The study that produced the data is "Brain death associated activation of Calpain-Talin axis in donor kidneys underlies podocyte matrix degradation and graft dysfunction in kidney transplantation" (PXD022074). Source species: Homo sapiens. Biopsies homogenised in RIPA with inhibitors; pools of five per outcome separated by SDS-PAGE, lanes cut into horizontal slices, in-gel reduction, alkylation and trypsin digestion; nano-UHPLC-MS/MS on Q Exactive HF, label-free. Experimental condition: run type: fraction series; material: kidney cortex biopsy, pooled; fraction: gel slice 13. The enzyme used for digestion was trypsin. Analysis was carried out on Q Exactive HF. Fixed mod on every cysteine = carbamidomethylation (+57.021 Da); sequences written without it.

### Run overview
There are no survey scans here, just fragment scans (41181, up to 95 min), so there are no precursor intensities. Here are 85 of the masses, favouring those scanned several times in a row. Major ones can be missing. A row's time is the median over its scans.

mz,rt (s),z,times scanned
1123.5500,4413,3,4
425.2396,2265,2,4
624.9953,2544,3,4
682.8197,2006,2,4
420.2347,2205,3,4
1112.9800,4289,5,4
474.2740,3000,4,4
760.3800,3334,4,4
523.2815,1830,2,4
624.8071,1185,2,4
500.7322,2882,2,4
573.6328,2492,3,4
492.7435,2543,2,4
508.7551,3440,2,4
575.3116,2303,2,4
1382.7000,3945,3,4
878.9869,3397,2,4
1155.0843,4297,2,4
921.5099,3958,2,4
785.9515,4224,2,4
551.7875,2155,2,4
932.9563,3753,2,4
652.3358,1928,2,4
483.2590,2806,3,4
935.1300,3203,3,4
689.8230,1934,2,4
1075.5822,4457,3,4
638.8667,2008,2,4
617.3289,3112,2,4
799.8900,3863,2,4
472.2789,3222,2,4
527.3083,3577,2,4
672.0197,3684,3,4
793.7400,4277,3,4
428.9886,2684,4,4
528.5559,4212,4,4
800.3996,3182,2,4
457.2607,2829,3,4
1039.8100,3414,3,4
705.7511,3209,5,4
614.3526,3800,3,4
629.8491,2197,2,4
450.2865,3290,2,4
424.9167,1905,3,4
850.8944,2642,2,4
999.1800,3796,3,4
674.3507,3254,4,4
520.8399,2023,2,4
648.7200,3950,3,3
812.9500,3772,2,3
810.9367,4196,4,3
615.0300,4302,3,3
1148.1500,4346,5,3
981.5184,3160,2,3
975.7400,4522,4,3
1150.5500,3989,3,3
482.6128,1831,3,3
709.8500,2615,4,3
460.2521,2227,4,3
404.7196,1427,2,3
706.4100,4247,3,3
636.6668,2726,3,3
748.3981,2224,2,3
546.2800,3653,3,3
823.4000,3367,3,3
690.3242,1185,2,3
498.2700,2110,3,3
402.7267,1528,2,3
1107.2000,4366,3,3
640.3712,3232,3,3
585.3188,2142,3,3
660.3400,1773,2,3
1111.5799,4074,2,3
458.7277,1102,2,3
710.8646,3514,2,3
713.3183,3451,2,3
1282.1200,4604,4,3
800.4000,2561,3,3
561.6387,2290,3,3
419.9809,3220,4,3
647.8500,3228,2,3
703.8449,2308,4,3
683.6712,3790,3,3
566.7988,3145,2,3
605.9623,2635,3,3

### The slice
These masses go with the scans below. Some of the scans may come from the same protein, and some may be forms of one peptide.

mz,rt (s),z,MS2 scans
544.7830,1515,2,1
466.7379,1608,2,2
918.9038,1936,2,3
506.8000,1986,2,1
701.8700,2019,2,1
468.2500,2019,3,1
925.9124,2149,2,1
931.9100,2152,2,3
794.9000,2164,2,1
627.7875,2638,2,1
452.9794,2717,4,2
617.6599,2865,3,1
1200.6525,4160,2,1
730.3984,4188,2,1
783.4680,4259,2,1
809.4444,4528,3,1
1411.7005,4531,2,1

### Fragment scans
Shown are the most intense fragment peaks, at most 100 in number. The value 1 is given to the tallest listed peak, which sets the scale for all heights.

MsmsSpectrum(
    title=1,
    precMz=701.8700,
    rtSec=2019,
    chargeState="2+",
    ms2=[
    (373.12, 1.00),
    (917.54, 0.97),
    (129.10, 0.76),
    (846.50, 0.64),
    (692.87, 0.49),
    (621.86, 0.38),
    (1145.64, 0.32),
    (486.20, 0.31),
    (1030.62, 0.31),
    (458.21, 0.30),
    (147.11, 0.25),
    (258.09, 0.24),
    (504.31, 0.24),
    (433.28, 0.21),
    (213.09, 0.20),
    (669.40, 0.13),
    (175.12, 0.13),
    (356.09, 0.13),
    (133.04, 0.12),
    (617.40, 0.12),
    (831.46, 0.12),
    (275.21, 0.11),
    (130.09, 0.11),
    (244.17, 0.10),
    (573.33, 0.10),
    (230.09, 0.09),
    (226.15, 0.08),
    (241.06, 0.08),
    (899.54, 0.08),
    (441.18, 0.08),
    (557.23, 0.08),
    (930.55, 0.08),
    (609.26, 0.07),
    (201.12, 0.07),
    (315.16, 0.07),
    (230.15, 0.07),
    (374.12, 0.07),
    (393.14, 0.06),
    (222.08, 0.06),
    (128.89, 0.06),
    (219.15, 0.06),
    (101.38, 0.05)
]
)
Peak labels:
147.11,y1
275.21,y2
433.28,y4
504.31,y5
617.40,y6
846.50,y8
917.54,y9
1030.62,y10
1145.64,y11
573.33,y11²⁺
621.86,y12²⁺
258.09,b2
373.12,b3
486.20,b4
557.23,b5
129.10,y1-H2O
130.09,y1-NH3
899.54,y9-H2O
133.04,a1
230.09,a2
458.21,a4
692.87,precursor-H2O²⁺
213.09,PD internal
230.15,TK internal
ID: CPDIATQLAGTKK
Estimated probability: 99%
Lower-ranked matches: none
Source protein: Glutathione synthetase (GSS, P48637)

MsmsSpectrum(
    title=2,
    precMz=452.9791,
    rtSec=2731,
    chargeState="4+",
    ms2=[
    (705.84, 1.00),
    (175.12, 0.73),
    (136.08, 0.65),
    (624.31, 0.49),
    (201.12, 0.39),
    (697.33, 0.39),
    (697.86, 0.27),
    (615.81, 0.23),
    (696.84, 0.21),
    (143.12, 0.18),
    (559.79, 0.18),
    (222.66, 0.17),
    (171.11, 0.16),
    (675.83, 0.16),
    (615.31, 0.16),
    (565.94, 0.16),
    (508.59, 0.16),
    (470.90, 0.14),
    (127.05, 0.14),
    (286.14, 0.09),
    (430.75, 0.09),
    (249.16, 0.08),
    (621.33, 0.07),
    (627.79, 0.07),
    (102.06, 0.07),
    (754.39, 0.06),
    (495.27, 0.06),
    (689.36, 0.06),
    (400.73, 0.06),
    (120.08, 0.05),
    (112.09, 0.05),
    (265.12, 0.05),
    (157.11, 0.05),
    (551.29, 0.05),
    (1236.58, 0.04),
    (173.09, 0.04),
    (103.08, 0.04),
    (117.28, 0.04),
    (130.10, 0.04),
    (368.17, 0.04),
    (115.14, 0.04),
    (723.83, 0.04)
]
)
Peak labels:
175.12,y1
222.66,y3²⁺
430.75,y6²⁺
495.27,y7²⁺
559.79,y8²⁺
624.31,y9²⁺
705.84,y10²⁺
470.90,y10³⁺
508.59,y11³⁺
565.94,y13³⁺
171.11,b2
286.14,b3
157.11,y1-H2O
551.29,y8-NH3²⁺
615.31,y9-H2O²⁺
615.81,y9-NH3²⁺
696.84,y10-H2O²⁺
697.33,y10-NH3²⁺
143.12,a2
102.06,imm(E)
112.09,imm(R-NH3)
136.08,imm(Y)
ID: LGDLYEEEMRELRR
Estimated probability: 99%
Lower-ranked matches: none
Source protein: Vimentin (VIM, P08670)

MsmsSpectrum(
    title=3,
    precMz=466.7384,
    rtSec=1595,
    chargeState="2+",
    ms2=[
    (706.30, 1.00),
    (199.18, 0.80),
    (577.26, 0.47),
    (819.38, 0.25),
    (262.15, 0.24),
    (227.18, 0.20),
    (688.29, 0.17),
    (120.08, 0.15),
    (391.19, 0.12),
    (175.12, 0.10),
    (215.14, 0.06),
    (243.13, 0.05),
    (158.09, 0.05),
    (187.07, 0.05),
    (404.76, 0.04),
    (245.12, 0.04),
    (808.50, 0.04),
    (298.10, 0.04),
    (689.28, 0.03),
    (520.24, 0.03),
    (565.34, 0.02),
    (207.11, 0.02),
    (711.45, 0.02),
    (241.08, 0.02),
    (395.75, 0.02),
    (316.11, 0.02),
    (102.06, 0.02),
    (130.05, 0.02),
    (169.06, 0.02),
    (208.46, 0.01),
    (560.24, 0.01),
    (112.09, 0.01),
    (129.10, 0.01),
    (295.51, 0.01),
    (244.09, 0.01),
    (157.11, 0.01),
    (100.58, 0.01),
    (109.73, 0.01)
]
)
Peak labels:
175.12,y1
262.15,y2
391.19,y3
520.24,y4
577.26,y5
706.30,y6
819.38,y7
227.18,b2
158.09,y1-NH3
245.12,y2-NH3
560.24,y5-NH3
688.29,y6-H2O
689.28,y6-NH3
199.18,a2
169.06,EG-H2O internal
187.07,EG internal
215.14,LE-CO internal
243.13,LE internal
298.10,EGE-H2O internal
316.11,EGE internal
102.06,imm(E)
112.09,imm(R-NH3)
ID: LLEGEESR
Estimated probability: 99%
Lower-ranked matches: none
Source protein: Vimentin (VIM, P08670) (or a close relative)

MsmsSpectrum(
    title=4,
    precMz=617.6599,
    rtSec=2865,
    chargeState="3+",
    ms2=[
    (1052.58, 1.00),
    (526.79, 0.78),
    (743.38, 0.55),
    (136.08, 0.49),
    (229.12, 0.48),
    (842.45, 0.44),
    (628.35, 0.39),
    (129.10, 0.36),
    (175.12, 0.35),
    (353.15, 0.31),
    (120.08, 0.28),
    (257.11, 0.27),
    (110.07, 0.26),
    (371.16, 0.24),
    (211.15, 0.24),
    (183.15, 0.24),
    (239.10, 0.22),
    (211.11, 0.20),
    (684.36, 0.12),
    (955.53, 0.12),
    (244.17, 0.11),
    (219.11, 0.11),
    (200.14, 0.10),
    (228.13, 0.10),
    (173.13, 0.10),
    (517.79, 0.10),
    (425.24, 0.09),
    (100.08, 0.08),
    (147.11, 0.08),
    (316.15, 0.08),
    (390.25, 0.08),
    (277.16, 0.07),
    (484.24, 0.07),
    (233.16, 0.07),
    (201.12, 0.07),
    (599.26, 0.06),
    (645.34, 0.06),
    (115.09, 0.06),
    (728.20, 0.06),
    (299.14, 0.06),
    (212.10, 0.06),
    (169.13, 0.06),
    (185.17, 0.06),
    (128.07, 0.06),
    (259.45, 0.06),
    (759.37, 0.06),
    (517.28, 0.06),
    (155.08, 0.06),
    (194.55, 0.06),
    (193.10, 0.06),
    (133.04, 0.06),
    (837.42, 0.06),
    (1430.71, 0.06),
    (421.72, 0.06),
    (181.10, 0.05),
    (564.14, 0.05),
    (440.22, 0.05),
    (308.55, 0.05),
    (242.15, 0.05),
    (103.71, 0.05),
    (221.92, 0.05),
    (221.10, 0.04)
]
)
Peak labels:
175.12,y1
390.25,y3
628.35,y5
743.38,y6
842.45,y7
421.72,y7²⁺
955.53,y8
1052.58,y9
526.79,y9²⁺
684.36,y12²⁺
257.11,b2
371.16,b3
484.24,b4
599.26,b5
517.79,y9-H2O²⁺
239.10,b2-H2O
353.15,b3-H2O
128.07,a1
229.12,a2
173.13,SL-CO internal
183.15,LP-CO internal
200.14,NL-CO internal
201.12,SL internal
211.15,LP internal
228.13,NL internal
316.15,LDS internal
425.24,PLVD internal
110.07,imm(H)
ID: [+26.0157]-ETNLDSLPLVDTHSKR
Estimated probability: 90%
Lower-ranked matches: none
Source protein: Vimentin (VIM, P08670)

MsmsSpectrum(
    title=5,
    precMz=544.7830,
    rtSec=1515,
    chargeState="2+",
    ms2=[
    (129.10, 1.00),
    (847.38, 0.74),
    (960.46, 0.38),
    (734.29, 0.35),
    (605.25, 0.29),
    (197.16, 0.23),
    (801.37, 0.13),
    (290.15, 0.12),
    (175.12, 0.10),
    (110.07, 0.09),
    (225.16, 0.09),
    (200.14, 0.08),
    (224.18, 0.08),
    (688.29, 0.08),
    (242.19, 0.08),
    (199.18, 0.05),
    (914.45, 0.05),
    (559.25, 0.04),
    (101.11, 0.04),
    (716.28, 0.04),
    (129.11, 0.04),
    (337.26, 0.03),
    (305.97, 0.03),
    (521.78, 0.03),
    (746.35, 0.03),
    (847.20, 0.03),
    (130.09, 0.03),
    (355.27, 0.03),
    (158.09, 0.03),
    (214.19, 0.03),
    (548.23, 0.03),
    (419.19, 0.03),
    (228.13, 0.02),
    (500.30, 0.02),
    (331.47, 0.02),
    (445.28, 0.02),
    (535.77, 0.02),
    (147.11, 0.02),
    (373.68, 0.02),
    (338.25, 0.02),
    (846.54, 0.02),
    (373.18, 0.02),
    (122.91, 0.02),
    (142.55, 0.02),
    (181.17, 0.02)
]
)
Peak labels:
175.12,y1
290.15,y2
419.19,y3
548.23,y4
605.25,y5
734.29,y6
847.38,y7
960.46,y8
242.19,b2
355.27,b3
914.45,b8
158.09,y1-NH3
716.28,y6-H2O
224.18,b2-H2O
225.16,b2-NH3
337.26,b3-H2O
338.25,b3-NH3
101.11,a1
214.19,a2
129.11,imm(R)
ID: KLLEGEES[+27.9949]R
Estimated probability: 90%
Lower-ranked matches: none
Source protein: Vimentin (VIM, P08670) (or a close relative)

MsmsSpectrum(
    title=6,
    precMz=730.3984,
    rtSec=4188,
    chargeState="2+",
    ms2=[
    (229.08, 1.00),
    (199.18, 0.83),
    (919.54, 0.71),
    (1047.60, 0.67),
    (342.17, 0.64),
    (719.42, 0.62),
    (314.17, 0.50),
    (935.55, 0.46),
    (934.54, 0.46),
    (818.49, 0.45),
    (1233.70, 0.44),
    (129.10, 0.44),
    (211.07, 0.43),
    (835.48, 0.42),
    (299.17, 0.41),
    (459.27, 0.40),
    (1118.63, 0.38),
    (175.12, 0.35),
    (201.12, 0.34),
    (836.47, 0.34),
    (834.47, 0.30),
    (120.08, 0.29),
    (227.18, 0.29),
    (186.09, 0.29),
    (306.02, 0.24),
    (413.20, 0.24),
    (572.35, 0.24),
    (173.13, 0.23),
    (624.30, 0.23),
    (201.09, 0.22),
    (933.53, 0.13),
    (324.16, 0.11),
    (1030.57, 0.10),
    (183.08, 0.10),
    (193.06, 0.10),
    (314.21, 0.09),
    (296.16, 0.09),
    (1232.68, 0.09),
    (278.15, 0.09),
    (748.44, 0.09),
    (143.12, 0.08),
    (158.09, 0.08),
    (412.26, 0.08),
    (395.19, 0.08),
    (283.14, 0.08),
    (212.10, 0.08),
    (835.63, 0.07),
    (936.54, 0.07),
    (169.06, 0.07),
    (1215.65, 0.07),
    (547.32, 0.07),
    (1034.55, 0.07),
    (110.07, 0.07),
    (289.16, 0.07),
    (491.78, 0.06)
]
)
Peak labels:
175.12,y1
289.16,y2
459.27,y4
572.35,y5
719.42,y6
818.49,y7
919.54,y8
1047.60,y9
1118.63,y10
229.08,b2
342.17,b3
413.20,b4
158.09,y1-NH3
1030.57,y9-NH3
211.07,b2-H2O
324.16,b3-H2O
624.30,b6-H2O
201.09,a2
314.17,a3
173.13,TV-CO internal
201.12,TV internal
120.08,imm(F)
ID: [+42.0106]-EGIAQTVFLGLNR
Estimated probability: 85%
Lower-ranked matches: something else (confidence 15%)
Source protein: Glutathione synthetase (GSS, P48637)

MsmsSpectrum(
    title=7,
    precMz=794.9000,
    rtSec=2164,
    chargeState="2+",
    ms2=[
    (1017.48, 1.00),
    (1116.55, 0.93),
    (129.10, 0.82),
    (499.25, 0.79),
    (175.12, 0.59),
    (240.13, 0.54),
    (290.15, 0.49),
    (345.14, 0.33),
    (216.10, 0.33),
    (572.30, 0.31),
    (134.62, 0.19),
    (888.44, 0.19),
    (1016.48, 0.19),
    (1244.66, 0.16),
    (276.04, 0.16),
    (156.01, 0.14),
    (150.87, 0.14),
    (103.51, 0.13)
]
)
Peak labels:
175.12,y1
290.15,y2
888.44,y7
1017.48,y8
1116.55,y9
1244.66,y10
216.10,b2
345.14,b3
572.30,b5
ID: TNEKVELQELN[+0.9840]DR
Estimated probability: 98%
Lower-ranked matches: none
Source protein: Vimentin (VIM, P08670) (or a close relative)

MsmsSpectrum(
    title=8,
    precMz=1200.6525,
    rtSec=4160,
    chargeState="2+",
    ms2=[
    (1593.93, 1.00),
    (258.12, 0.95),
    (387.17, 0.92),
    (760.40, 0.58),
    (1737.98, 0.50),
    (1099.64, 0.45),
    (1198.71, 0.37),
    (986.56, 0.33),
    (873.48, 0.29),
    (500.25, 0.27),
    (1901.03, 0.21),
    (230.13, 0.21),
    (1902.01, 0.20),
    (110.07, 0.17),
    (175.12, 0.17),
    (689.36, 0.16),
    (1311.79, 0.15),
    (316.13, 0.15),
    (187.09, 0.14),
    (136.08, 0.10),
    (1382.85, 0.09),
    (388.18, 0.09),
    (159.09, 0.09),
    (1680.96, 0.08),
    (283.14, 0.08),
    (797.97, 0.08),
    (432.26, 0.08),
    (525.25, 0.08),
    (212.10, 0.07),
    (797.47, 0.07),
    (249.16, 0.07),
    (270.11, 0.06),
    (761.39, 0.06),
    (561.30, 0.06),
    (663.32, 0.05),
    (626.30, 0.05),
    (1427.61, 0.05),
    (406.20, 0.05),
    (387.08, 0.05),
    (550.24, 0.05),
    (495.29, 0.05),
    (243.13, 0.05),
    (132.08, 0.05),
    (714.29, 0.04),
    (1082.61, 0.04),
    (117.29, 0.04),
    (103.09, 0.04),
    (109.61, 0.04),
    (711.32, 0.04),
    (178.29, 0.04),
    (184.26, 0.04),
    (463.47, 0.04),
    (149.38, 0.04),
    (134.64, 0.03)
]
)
Peak labels:
175.12,y1
432.26,y3
561.30,y4
689.36,y5
760.40,y6
873.48,y7
986.56,y8
1099.64,y9
1198.71,y10
1311.79,y11
1382.85,y12
1593.93,y14
797.47,y14²⁺
1680.96,y15
1737.98,y16
1901.03,y17
258.12,b2
387.17,b3
500.25,b4
663.32,b5
1082.61,y9-NH3
230.13,a2
212.10,PN internal
243.13,EL internal
283.14,PNA internal
316.13,WE internal
406.20,ELY internal
495.29,PNALV internal
136.08,imm(Y)
159.09,imm(W)
797.97,y14²⁺ M+1
ID: AWELYGSPNALVLLIAQEKER
Estimated probability: 99%
Lower-ranked matches: none
Source protein: Glutathione synthetase (GSS, P48637)

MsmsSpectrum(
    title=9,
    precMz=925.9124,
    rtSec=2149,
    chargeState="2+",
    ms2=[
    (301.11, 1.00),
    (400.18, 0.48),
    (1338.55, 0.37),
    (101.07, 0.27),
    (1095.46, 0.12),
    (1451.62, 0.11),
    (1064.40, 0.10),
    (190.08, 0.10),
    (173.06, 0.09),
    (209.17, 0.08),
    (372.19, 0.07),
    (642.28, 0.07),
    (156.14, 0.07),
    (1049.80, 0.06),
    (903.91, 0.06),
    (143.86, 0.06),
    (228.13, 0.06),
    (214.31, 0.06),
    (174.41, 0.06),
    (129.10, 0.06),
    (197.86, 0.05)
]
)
Peak labels: no assignments
ID: not identified

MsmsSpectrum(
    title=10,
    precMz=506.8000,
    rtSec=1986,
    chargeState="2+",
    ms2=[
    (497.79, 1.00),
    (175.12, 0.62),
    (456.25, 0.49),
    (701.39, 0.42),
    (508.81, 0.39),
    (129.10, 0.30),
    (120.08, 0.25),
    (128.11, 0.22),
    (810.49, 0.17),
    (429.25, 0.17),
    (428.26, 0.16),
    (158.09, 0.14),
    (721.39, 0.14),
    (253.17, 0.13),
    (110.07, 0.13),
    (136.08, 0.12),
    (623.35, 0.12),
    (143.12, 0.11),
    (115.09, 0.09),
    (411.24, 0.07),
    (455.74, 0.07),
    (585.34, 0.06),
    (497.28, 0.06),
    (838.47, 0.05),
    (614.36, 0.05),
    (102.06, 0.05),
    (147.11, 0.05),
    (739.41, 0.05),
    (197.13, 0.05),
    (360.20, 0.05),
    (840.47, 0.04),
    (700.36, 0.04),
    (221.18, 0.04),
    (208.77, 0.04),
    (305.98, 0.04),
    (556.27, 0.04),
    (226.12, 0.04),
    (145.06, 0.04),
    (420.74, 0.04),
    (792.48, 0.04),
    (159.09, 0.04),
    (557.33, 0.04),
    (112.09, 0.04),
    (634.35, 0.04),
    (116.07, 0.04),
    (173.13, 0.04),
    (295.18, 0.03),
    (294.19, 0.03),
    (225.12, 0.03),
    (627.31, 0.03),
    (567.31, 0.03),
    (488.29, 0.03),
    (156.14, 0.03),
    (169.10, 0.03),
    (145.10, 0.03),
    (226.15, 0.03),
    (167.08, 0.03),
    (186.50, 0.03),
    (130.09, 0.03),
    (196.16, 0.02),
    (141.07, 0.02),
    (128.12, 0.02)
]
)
Peak labels:
175.12,y1
428.26,y4
614.36,y6
701.39,y7
429.25,y8²⁺
585.34,b5
739.41,b7
158.09,y1-NH3
411.24,y4-NH3
840.47,y8-NH3
420.74,y8-NH3²⁺
128.11,a1
497.79,precursor-H2O²⁺
197.13,VP internal
112.09,imm(R-NH3)
ID: [+42.0106]-LRSSVPGVR
Estimated probability: 85%
Lower-ranked matches: something else (confidence 15%)
Source protein: Vimentin (VIM, P08670)

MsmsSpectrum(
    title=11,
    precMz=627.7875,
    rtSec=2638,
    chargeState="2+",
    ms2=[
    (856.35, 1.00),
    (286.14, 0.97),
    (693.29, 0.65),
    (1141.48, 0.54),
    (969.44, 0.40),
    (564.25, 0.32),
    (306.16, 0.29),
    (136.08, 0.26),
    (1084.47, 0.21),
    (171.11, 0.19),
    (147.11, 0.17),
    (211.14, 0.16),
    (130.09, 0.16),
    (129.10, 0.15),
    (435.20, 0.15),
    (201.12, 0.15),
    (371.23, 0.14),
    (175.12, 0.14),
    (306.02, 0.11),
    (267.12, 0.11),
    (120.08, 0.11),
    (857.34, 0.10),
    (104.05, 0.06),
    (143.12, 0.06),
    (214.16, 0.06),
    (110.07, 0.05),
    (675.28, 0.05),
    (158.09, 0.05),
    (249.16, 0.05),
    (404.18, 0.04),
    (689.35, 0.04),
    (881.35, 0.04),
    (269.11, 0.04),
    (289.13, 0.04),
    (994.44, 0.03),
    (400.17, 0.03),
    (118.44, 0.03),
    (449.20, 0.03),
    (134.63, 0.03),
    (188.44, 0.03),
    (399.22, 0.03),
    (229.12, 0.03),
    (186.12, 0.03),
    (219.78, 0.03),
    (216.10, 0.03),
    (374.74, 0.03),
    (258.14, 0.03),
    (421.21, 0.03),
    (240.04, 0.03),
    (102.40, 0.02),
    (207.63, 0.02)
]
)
Against scan 2, this peptide measures about 554.33 Da lighter. The peaks in common include that scan's b2, b3 and y1.
Peak labels:
175.12,y1
306.16,y2
435.20,y3
564.25,y4
693.29,y5
856.35,y6
969.44,y7
1084.47,y8
1141.48,y9
171.11,b2
286.14,b3
399.22,b4
158.09,y1-NH3
289.13,y2-NH3
675.28,y5-H2O
143.12,a2
258.14,a3
371.23,a4
201.12,DL-CO internal
229.12,DL internal
449.20,GDLY internal
104.05,imm(M)
136.08,imm(Y)
ID: LGDLYEEEMR
Estimated probability: 99%
Lower-ranked matches: none
Source protein: Vimentin (VIM, P08670)

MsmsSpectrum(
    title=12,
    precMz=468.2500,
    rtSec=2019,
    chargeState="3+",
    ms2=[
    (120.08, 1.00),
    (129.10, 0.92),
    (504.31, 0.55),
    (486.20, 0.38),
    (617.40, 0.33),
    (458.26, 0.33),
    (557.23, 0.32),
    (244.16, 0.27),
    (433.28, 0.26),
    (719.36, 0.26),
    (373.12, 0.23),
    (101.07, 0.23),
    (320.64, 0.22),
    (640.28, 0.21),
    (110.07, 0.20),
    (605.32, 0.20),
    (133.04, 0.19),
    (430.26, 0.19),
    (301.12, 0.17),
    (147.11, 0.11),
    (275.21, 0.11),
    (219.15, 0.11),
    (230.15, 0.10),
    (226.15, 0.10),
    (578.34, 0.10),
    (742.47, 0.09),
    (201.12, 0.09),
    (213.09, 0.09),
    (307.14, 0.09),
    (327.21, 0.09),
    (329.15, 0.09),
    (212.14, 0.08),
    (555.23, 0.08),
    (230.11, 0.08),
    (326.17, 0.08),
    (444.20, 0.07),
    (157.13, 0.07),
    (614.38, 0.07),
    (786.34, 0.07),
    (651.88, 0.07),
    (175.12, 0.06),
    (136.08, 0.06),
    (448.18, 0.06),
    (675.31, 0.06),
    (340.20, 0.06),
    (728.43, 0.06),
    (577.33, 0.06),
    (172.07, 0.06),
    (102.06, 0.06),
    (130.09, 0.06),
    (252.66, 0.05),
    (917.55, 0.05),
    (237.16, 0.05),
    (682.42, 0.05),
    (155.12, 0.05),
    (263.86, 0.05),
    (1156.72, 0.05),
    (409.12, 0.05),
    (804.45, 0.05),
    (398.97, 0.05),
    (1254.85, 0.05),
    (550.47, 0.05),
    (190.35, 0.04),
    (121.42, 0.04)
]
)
The same neutral mass as scan 1, at another charge and at about the same time. Recurring here: that scan's b4, b5, y1, y2, y4, y5, y6 and y9.
Peak labels:
147.11,y1
275.21,y2
433.28,y4
504.31,y5
252.66,y5²⁺
617.40,y6
917.55,y9
373.12,b3
486.20,b4
557.23,b5
786.34,b7
129.10,y1-H2O
130.09,y1-NH3
728.43,y7-NH3
640.28,b6-H2O
133.04,a1
230.11,AGT internal
326.17,PDI internal
101.07,imm(Q)
ID: CPDIATQLAGTKK
Estimated probability: 99%
Lower-ranked matches: none
Source protein: Glutathione synthetase (GSS, P48637)
Probable co-eluting peptide: RLGMFNIQHCK, 3+, precursor 468.57. Ions: y2 307.14, b3 327.21, y3 444.20, b4 458.26, b5 605.32, b6 719.36

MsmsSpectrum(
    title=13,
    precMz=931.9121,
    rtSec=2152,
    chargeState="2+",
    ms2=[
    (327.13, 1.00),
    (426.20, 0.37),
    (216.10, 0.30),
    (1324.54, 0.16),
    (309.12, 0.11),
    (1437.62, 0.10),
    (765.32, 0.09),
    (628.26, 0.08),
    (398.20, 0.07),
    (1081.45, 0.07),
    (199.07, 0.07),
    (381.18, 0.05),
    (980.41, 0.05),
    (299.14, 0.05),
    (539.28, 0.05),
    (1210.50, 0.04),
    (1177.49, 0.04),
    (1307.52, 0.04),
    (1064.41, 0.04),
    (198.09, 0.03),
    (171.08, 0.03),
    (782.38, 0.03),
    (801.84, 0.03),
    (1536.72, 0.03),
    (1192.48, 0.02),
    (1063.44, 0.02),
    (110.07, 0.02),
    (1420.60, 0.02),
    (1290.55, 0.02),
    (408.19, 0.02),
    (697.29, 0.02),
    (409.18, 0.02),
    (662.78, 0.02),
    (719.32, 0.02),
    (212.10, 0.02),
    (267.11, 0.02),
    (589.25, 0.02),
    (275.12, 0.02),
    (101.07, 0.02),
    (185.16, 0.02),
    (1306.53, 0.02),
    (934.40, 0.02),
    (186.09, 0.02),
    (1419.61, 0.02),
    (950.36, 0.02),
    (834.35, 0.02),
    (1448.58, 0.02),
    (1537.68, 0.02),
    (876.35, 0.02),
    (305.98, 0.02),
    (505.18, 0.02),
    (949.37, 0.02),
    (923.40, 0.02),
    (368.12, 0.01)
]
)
Peak labels:
628.26,y5
765.32,y6
980.41,y8
1081.45,y9
1210.50,y10
1324.54,y11
662.78,y11²⁺
1437.62,y12
719.32,y12²⁺
199.07,b2
327.13,b3
426.20,b4
539.28,b5
782.38,b7
801.84,b14²⁺
876.35,y7-NH3
1063.44,y9-H2O
1192.48,y10-H2O
1306.53,y11-H2O
1307.52,y11-NH3
1419.61,y12-H2O
1420.60,y12-NH3
309.12,b3-H2O
408.19,b4-H2O
409.18,b4-NH3
171.08,a2
299.14,a3
398.20,a4
923.40,precursor-NH3²⁺
186.09,GQ internal
198.09,SQ-H2O internal
216.10,SQ internal
275.12,HH internal
368.12,HDD internal
505.18,HHDD internal
101.07,imm(Q)
110.07,imm(H)
ID: [+26.0157]-DGQVINETSQHHDDLE
Estimated probability: 85%
Lower-ranked matches: something else (confidence 15%)
Source protein: Vimentin (VIM, P08670)

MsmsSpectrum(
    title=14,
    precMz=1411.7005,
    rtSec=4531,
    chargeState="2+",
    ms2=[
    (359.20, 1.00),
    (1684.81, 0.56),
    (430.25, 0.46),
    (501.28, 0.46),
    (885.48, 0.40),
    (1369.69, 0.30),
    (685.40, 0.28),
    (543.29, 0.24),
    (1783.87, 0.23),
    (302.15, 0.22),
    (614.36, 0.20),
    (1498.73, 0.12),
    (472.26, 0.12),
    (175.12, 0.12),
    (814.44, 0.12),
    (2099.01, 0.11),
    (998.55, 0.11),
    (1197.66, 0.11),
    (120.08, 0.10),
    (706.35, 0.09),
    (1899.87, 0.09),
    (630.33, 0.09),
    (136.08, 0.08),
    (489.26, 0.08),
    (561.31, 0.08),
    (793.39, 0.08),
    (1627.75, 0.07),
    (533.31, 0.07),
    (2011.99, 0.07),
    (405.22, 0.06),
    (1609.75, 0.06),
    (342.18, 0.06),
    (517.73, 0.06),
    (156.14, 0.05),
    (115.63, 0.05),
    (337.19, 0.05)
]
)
Peak labels:
175.12,y1
359.20,y3
430.25,y4
501.28,y5
614.36,y6
685.40,y7
814.44,y8
885.48,y9
998.55,y10
1197.66,y12
1369.69,y14
1498.73,y15
1684.81,y17
1783.87,y18
2011.99,y20
2099.01,y21
561.31,b6
342.18,y3-NH3
1609.75,y16-H2O
302.15,b3-H2O
543.29,b6-H2O
706.35,b7-H2O
793.39,b8-H2O
533.31,a6
405.22,AGLY internal
120.08,imm(F)
136.08,imm(Y)
ID: ATFAGLYSLDVGEEGDQAIAEALAAPSR
Estimated probability: 99%
Lower-ranked matches: none
Source protein: Glutathione synthetase (GSS, P48637)

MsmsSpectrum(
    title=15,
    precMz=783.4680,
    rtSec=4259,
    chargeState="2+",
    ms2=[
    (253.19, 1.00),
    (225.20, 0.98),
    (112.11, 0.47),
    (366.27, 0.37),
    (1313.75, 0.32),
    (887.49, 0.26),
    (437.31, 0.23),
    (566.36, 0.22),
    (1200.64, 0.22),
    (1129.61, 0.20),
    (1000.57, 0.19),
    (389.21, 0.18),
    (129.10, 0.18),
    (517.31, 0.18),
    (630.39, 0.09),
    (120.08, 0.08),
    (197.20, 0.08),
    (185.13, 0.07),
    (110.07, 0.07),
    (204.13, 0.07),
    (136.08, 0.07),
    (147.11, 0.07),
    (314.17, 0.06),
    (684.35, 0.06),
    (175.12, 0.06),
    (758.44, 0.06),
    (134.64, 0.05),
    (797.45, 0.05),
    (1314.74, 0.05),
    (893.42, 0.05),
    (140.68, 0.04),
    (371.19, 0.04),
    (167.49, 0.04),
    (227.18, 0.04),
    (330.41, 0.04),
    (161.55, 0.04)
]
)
Peak labels:
147.11,y1
204.13,y2
389.21,y4
517.31,y5
630.39,y6
758.44,y7
887.49,y8
1000.57,y9
1129.61,y10
1200.64,y11
1313.75,y12
253.19,b2
366.27,b3
437.31,b4
566.36,b5
129.10,y1-H2O
112.11,a1
225.20,a2
185.13,LA internal
227.18,LL internal
314.17,LAE internal
371.19,LEQ internal
ID: [+26.0157]-ILLAELEQLKGQGK
Estimated probability: 90%
Lower-ranked matches: none
Source protein: Vimentin (VIM, P08670)

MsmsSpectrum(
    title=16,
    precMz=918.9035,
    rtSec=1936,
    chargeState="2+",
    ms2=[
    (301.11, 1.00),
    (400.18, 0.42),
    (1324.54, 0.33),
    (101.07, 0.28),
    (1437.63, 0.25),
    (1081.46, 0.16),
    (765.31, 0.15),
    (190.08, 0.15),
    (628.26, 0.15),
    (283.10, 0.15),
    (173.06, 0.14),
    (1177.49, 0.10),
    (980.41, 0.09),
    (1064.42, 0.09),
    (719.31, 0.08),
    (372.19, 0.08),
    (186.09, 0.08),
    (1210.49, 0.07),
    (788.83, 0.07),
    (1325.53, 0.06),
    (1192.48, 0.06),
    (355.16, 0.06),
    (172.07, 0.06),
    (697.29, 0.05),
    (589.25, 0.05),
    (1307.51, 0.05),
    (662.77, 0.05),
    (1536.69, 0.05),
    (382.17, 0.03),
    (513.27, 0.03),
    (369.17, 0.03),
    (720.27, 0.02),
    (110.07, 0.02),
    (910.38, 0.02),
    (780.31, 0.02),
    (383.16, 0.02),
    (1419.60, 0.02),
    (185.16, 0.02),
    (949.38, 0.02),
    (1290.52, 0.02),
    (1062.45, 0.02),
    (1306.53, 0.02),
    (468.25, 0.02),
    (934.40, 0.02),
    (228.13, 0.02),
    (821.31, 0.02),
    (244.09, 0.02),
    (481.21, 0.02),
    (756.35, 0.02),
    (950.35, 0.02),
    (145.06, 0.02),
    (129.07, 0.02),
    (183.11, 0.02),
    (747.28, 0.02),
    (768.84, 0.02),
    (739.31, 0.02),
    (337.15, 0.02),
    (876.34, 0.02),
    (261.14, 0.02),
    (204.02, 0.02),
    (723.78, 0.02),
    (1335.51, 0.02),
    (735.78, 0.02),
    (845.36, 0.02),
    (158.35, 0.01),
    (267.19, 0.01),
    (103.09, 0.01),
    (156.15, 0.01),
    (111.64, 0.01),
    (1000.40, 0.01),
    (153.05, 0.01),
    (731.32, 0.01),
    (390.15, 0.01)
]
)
Against scan 13, the neutral mass is about 26.02 Da lighter. Recurring here: scan 13's y6, y8, y9, y10, y11, y11²⁺, y12 and y12²⁺. Moved by the same mass: that scan's b2 to 173.06, b3 to 301.11, b4 to 400.18, b5 to 513.27, b7 to 756.35.
Peak labels:
261.14,y2
628.26,y5
765.31,y6
980.41,y8
1081.46,y9
1210.49,y10
1324.54,y11
662.77,y11²⁺
1437.63,y12
719.31,y12²⁺
1536.69,y13
768.84,y13²⁺
173.06,b2
301.11,b3
400.18,b4
513.27,b5
756.35,b7
731.32,b13²⁺
788.83,b14²⁺
845.36,b15²⁺
876.34,y7-NH3
1064.42,y9-NH3
1192.48,y10-H2O
1306.53,y11-H2O
1307.51,y11-NH3
1419.60,y12-H2O
283.10,b3-H2O
382.17,b4-H2O
383.16,b4-NH3
739.31,b7-NH3
780.31,b14-NH3²⁺
145.06,a2
372.19,a4
910.38,precursor-NH3²⁺
186.09,GQ internal
228.13,QV internal
244.09,NE internal
481.21,HDDL internal
101.07,imm(Q)
110.07,imm(H)
ID: DGQVINETSQHHDDLE
Estimated probability: 99%
Lower-ranked matches: none
Source protein: Vimentin (VIM, P08670)

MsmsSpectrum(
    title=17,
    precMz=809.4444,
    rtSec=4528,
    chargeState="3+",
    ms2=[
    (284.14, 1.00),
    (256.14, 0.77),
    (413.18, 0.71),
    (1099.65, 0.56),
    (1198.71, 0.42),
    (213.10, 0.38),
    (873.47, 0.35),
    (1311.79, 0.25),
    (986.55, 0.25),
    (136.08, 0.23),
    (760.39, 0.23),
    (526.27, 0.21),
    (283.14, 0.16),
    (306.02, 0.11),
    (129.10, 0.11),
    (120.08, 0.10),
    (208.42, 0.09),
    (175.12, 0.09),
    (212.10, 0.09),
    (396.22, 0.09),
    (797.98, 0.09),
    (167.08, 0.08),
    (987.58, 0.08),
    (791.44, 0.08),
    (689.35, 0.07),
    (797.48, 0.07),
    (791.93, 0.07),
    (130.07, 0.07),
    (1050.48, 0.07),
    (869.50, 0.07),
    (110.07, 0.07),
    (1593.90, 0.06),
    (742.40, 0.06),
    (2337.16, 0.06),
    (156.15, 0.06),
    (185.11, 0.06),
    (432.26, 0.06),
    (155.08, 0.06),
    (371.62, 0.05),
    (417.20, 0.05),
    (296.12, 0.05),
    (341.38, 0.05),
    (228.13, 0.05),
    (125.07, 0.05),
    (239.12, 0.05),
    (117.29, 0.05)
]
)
Relative to scan 8, the neutral mass is about 26.02 Da heavier. The peaks in common include that scan's y6, y7, y8, y9, y10, y11, y14 and y14²⁺. Shifted by that mass: scan 8's b2 to 284.14, b3 to 413.18, b4 to 526.27.
Peak labels:
175.12,y1
432.26,y3
689.35,y5
760.39,y6
873.47,y7
986.55,y8
1099.65,y9
1198.71,y10
1311.79,y11
1593.90,y14
797.48,y14²⁺
869.50,y16²⁺
284.14,b2
413.18,b3
526.27,b4
742.40,y6-H2O
256.14,a2
212.10,PN internal
283.14,PNA internal
396.22,PNAL internal
136.08,imm(Y)
797.98,y14²⁺ M+1
ID: [+26.0157]-AWELYGSPNALVLLIAQEKER
Estimated probability: 90%
Lower-ranked matches: none
Source protein: Glutathione synthetase (GSS, P48637)

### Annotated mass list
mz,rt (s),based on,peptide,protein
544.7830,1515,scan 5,KLLEGEES[+27.9949]R,VIM (or a close relative)
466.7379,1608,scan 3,LLEGEESR,VIM (or a close relative)
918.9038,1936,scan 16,DGQVINETSQHHDDLE,VIM
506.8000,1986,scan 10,[+42.0106]-LRSSVPGVR,VIM
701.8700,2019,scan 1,CPDIATQLAGTKK,GSS
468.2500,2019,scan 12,CPDIATQLAGTKK,GSS
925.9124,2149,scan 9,unknown,-
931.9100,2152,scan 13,[+26.0157]-DGQVINETSQHHDDLE,VIM
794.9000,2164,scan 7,TNEKVELQELN[+0.9840]DR,VIM (or a close relative)
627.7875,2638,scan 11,LGDLYEEEMR,VIM
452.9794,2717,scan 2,LGDLYEEEMRELRR,VIM
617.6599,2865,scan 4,[+26.0157]-ETNLDSLPLVDTHSKR,VIM
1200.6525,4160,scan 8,AWELYGSPNALVLLIAQEKER,GSS
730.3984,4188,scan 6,[+42.0106]-EGIAQTVFLGLNR,GSS
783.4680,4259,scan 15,[+26.0157]-ILLAELEQLKGQGK,VIM
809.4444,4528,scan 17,[+26.0157]-AWELYGSPNALVLLIAQEKER,GSS
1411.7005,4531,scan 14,ATFAGLYSLDVGEEGDQAIAEALAAPSR,GSS

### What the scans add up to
- Scans 1, 6, 8, 12, 14 and 17: 4 peptides of Glutathione synthetase (GSS, P48637). These scans cover residues 113-125, 195-215, 294-306 and 333-360 of its 474 residues.
- Scans 2, 3, 4, 5, 7, 10, 11, 13, 15 and 16: 9 peptides of Vimentin (VIM, P08670). These scans cover residues 70-78, 101-113, 130-143, 146-159, 402-410, 425-440 and 451-466 of its 466 residues. 3 of the peptides could also come from a close relative.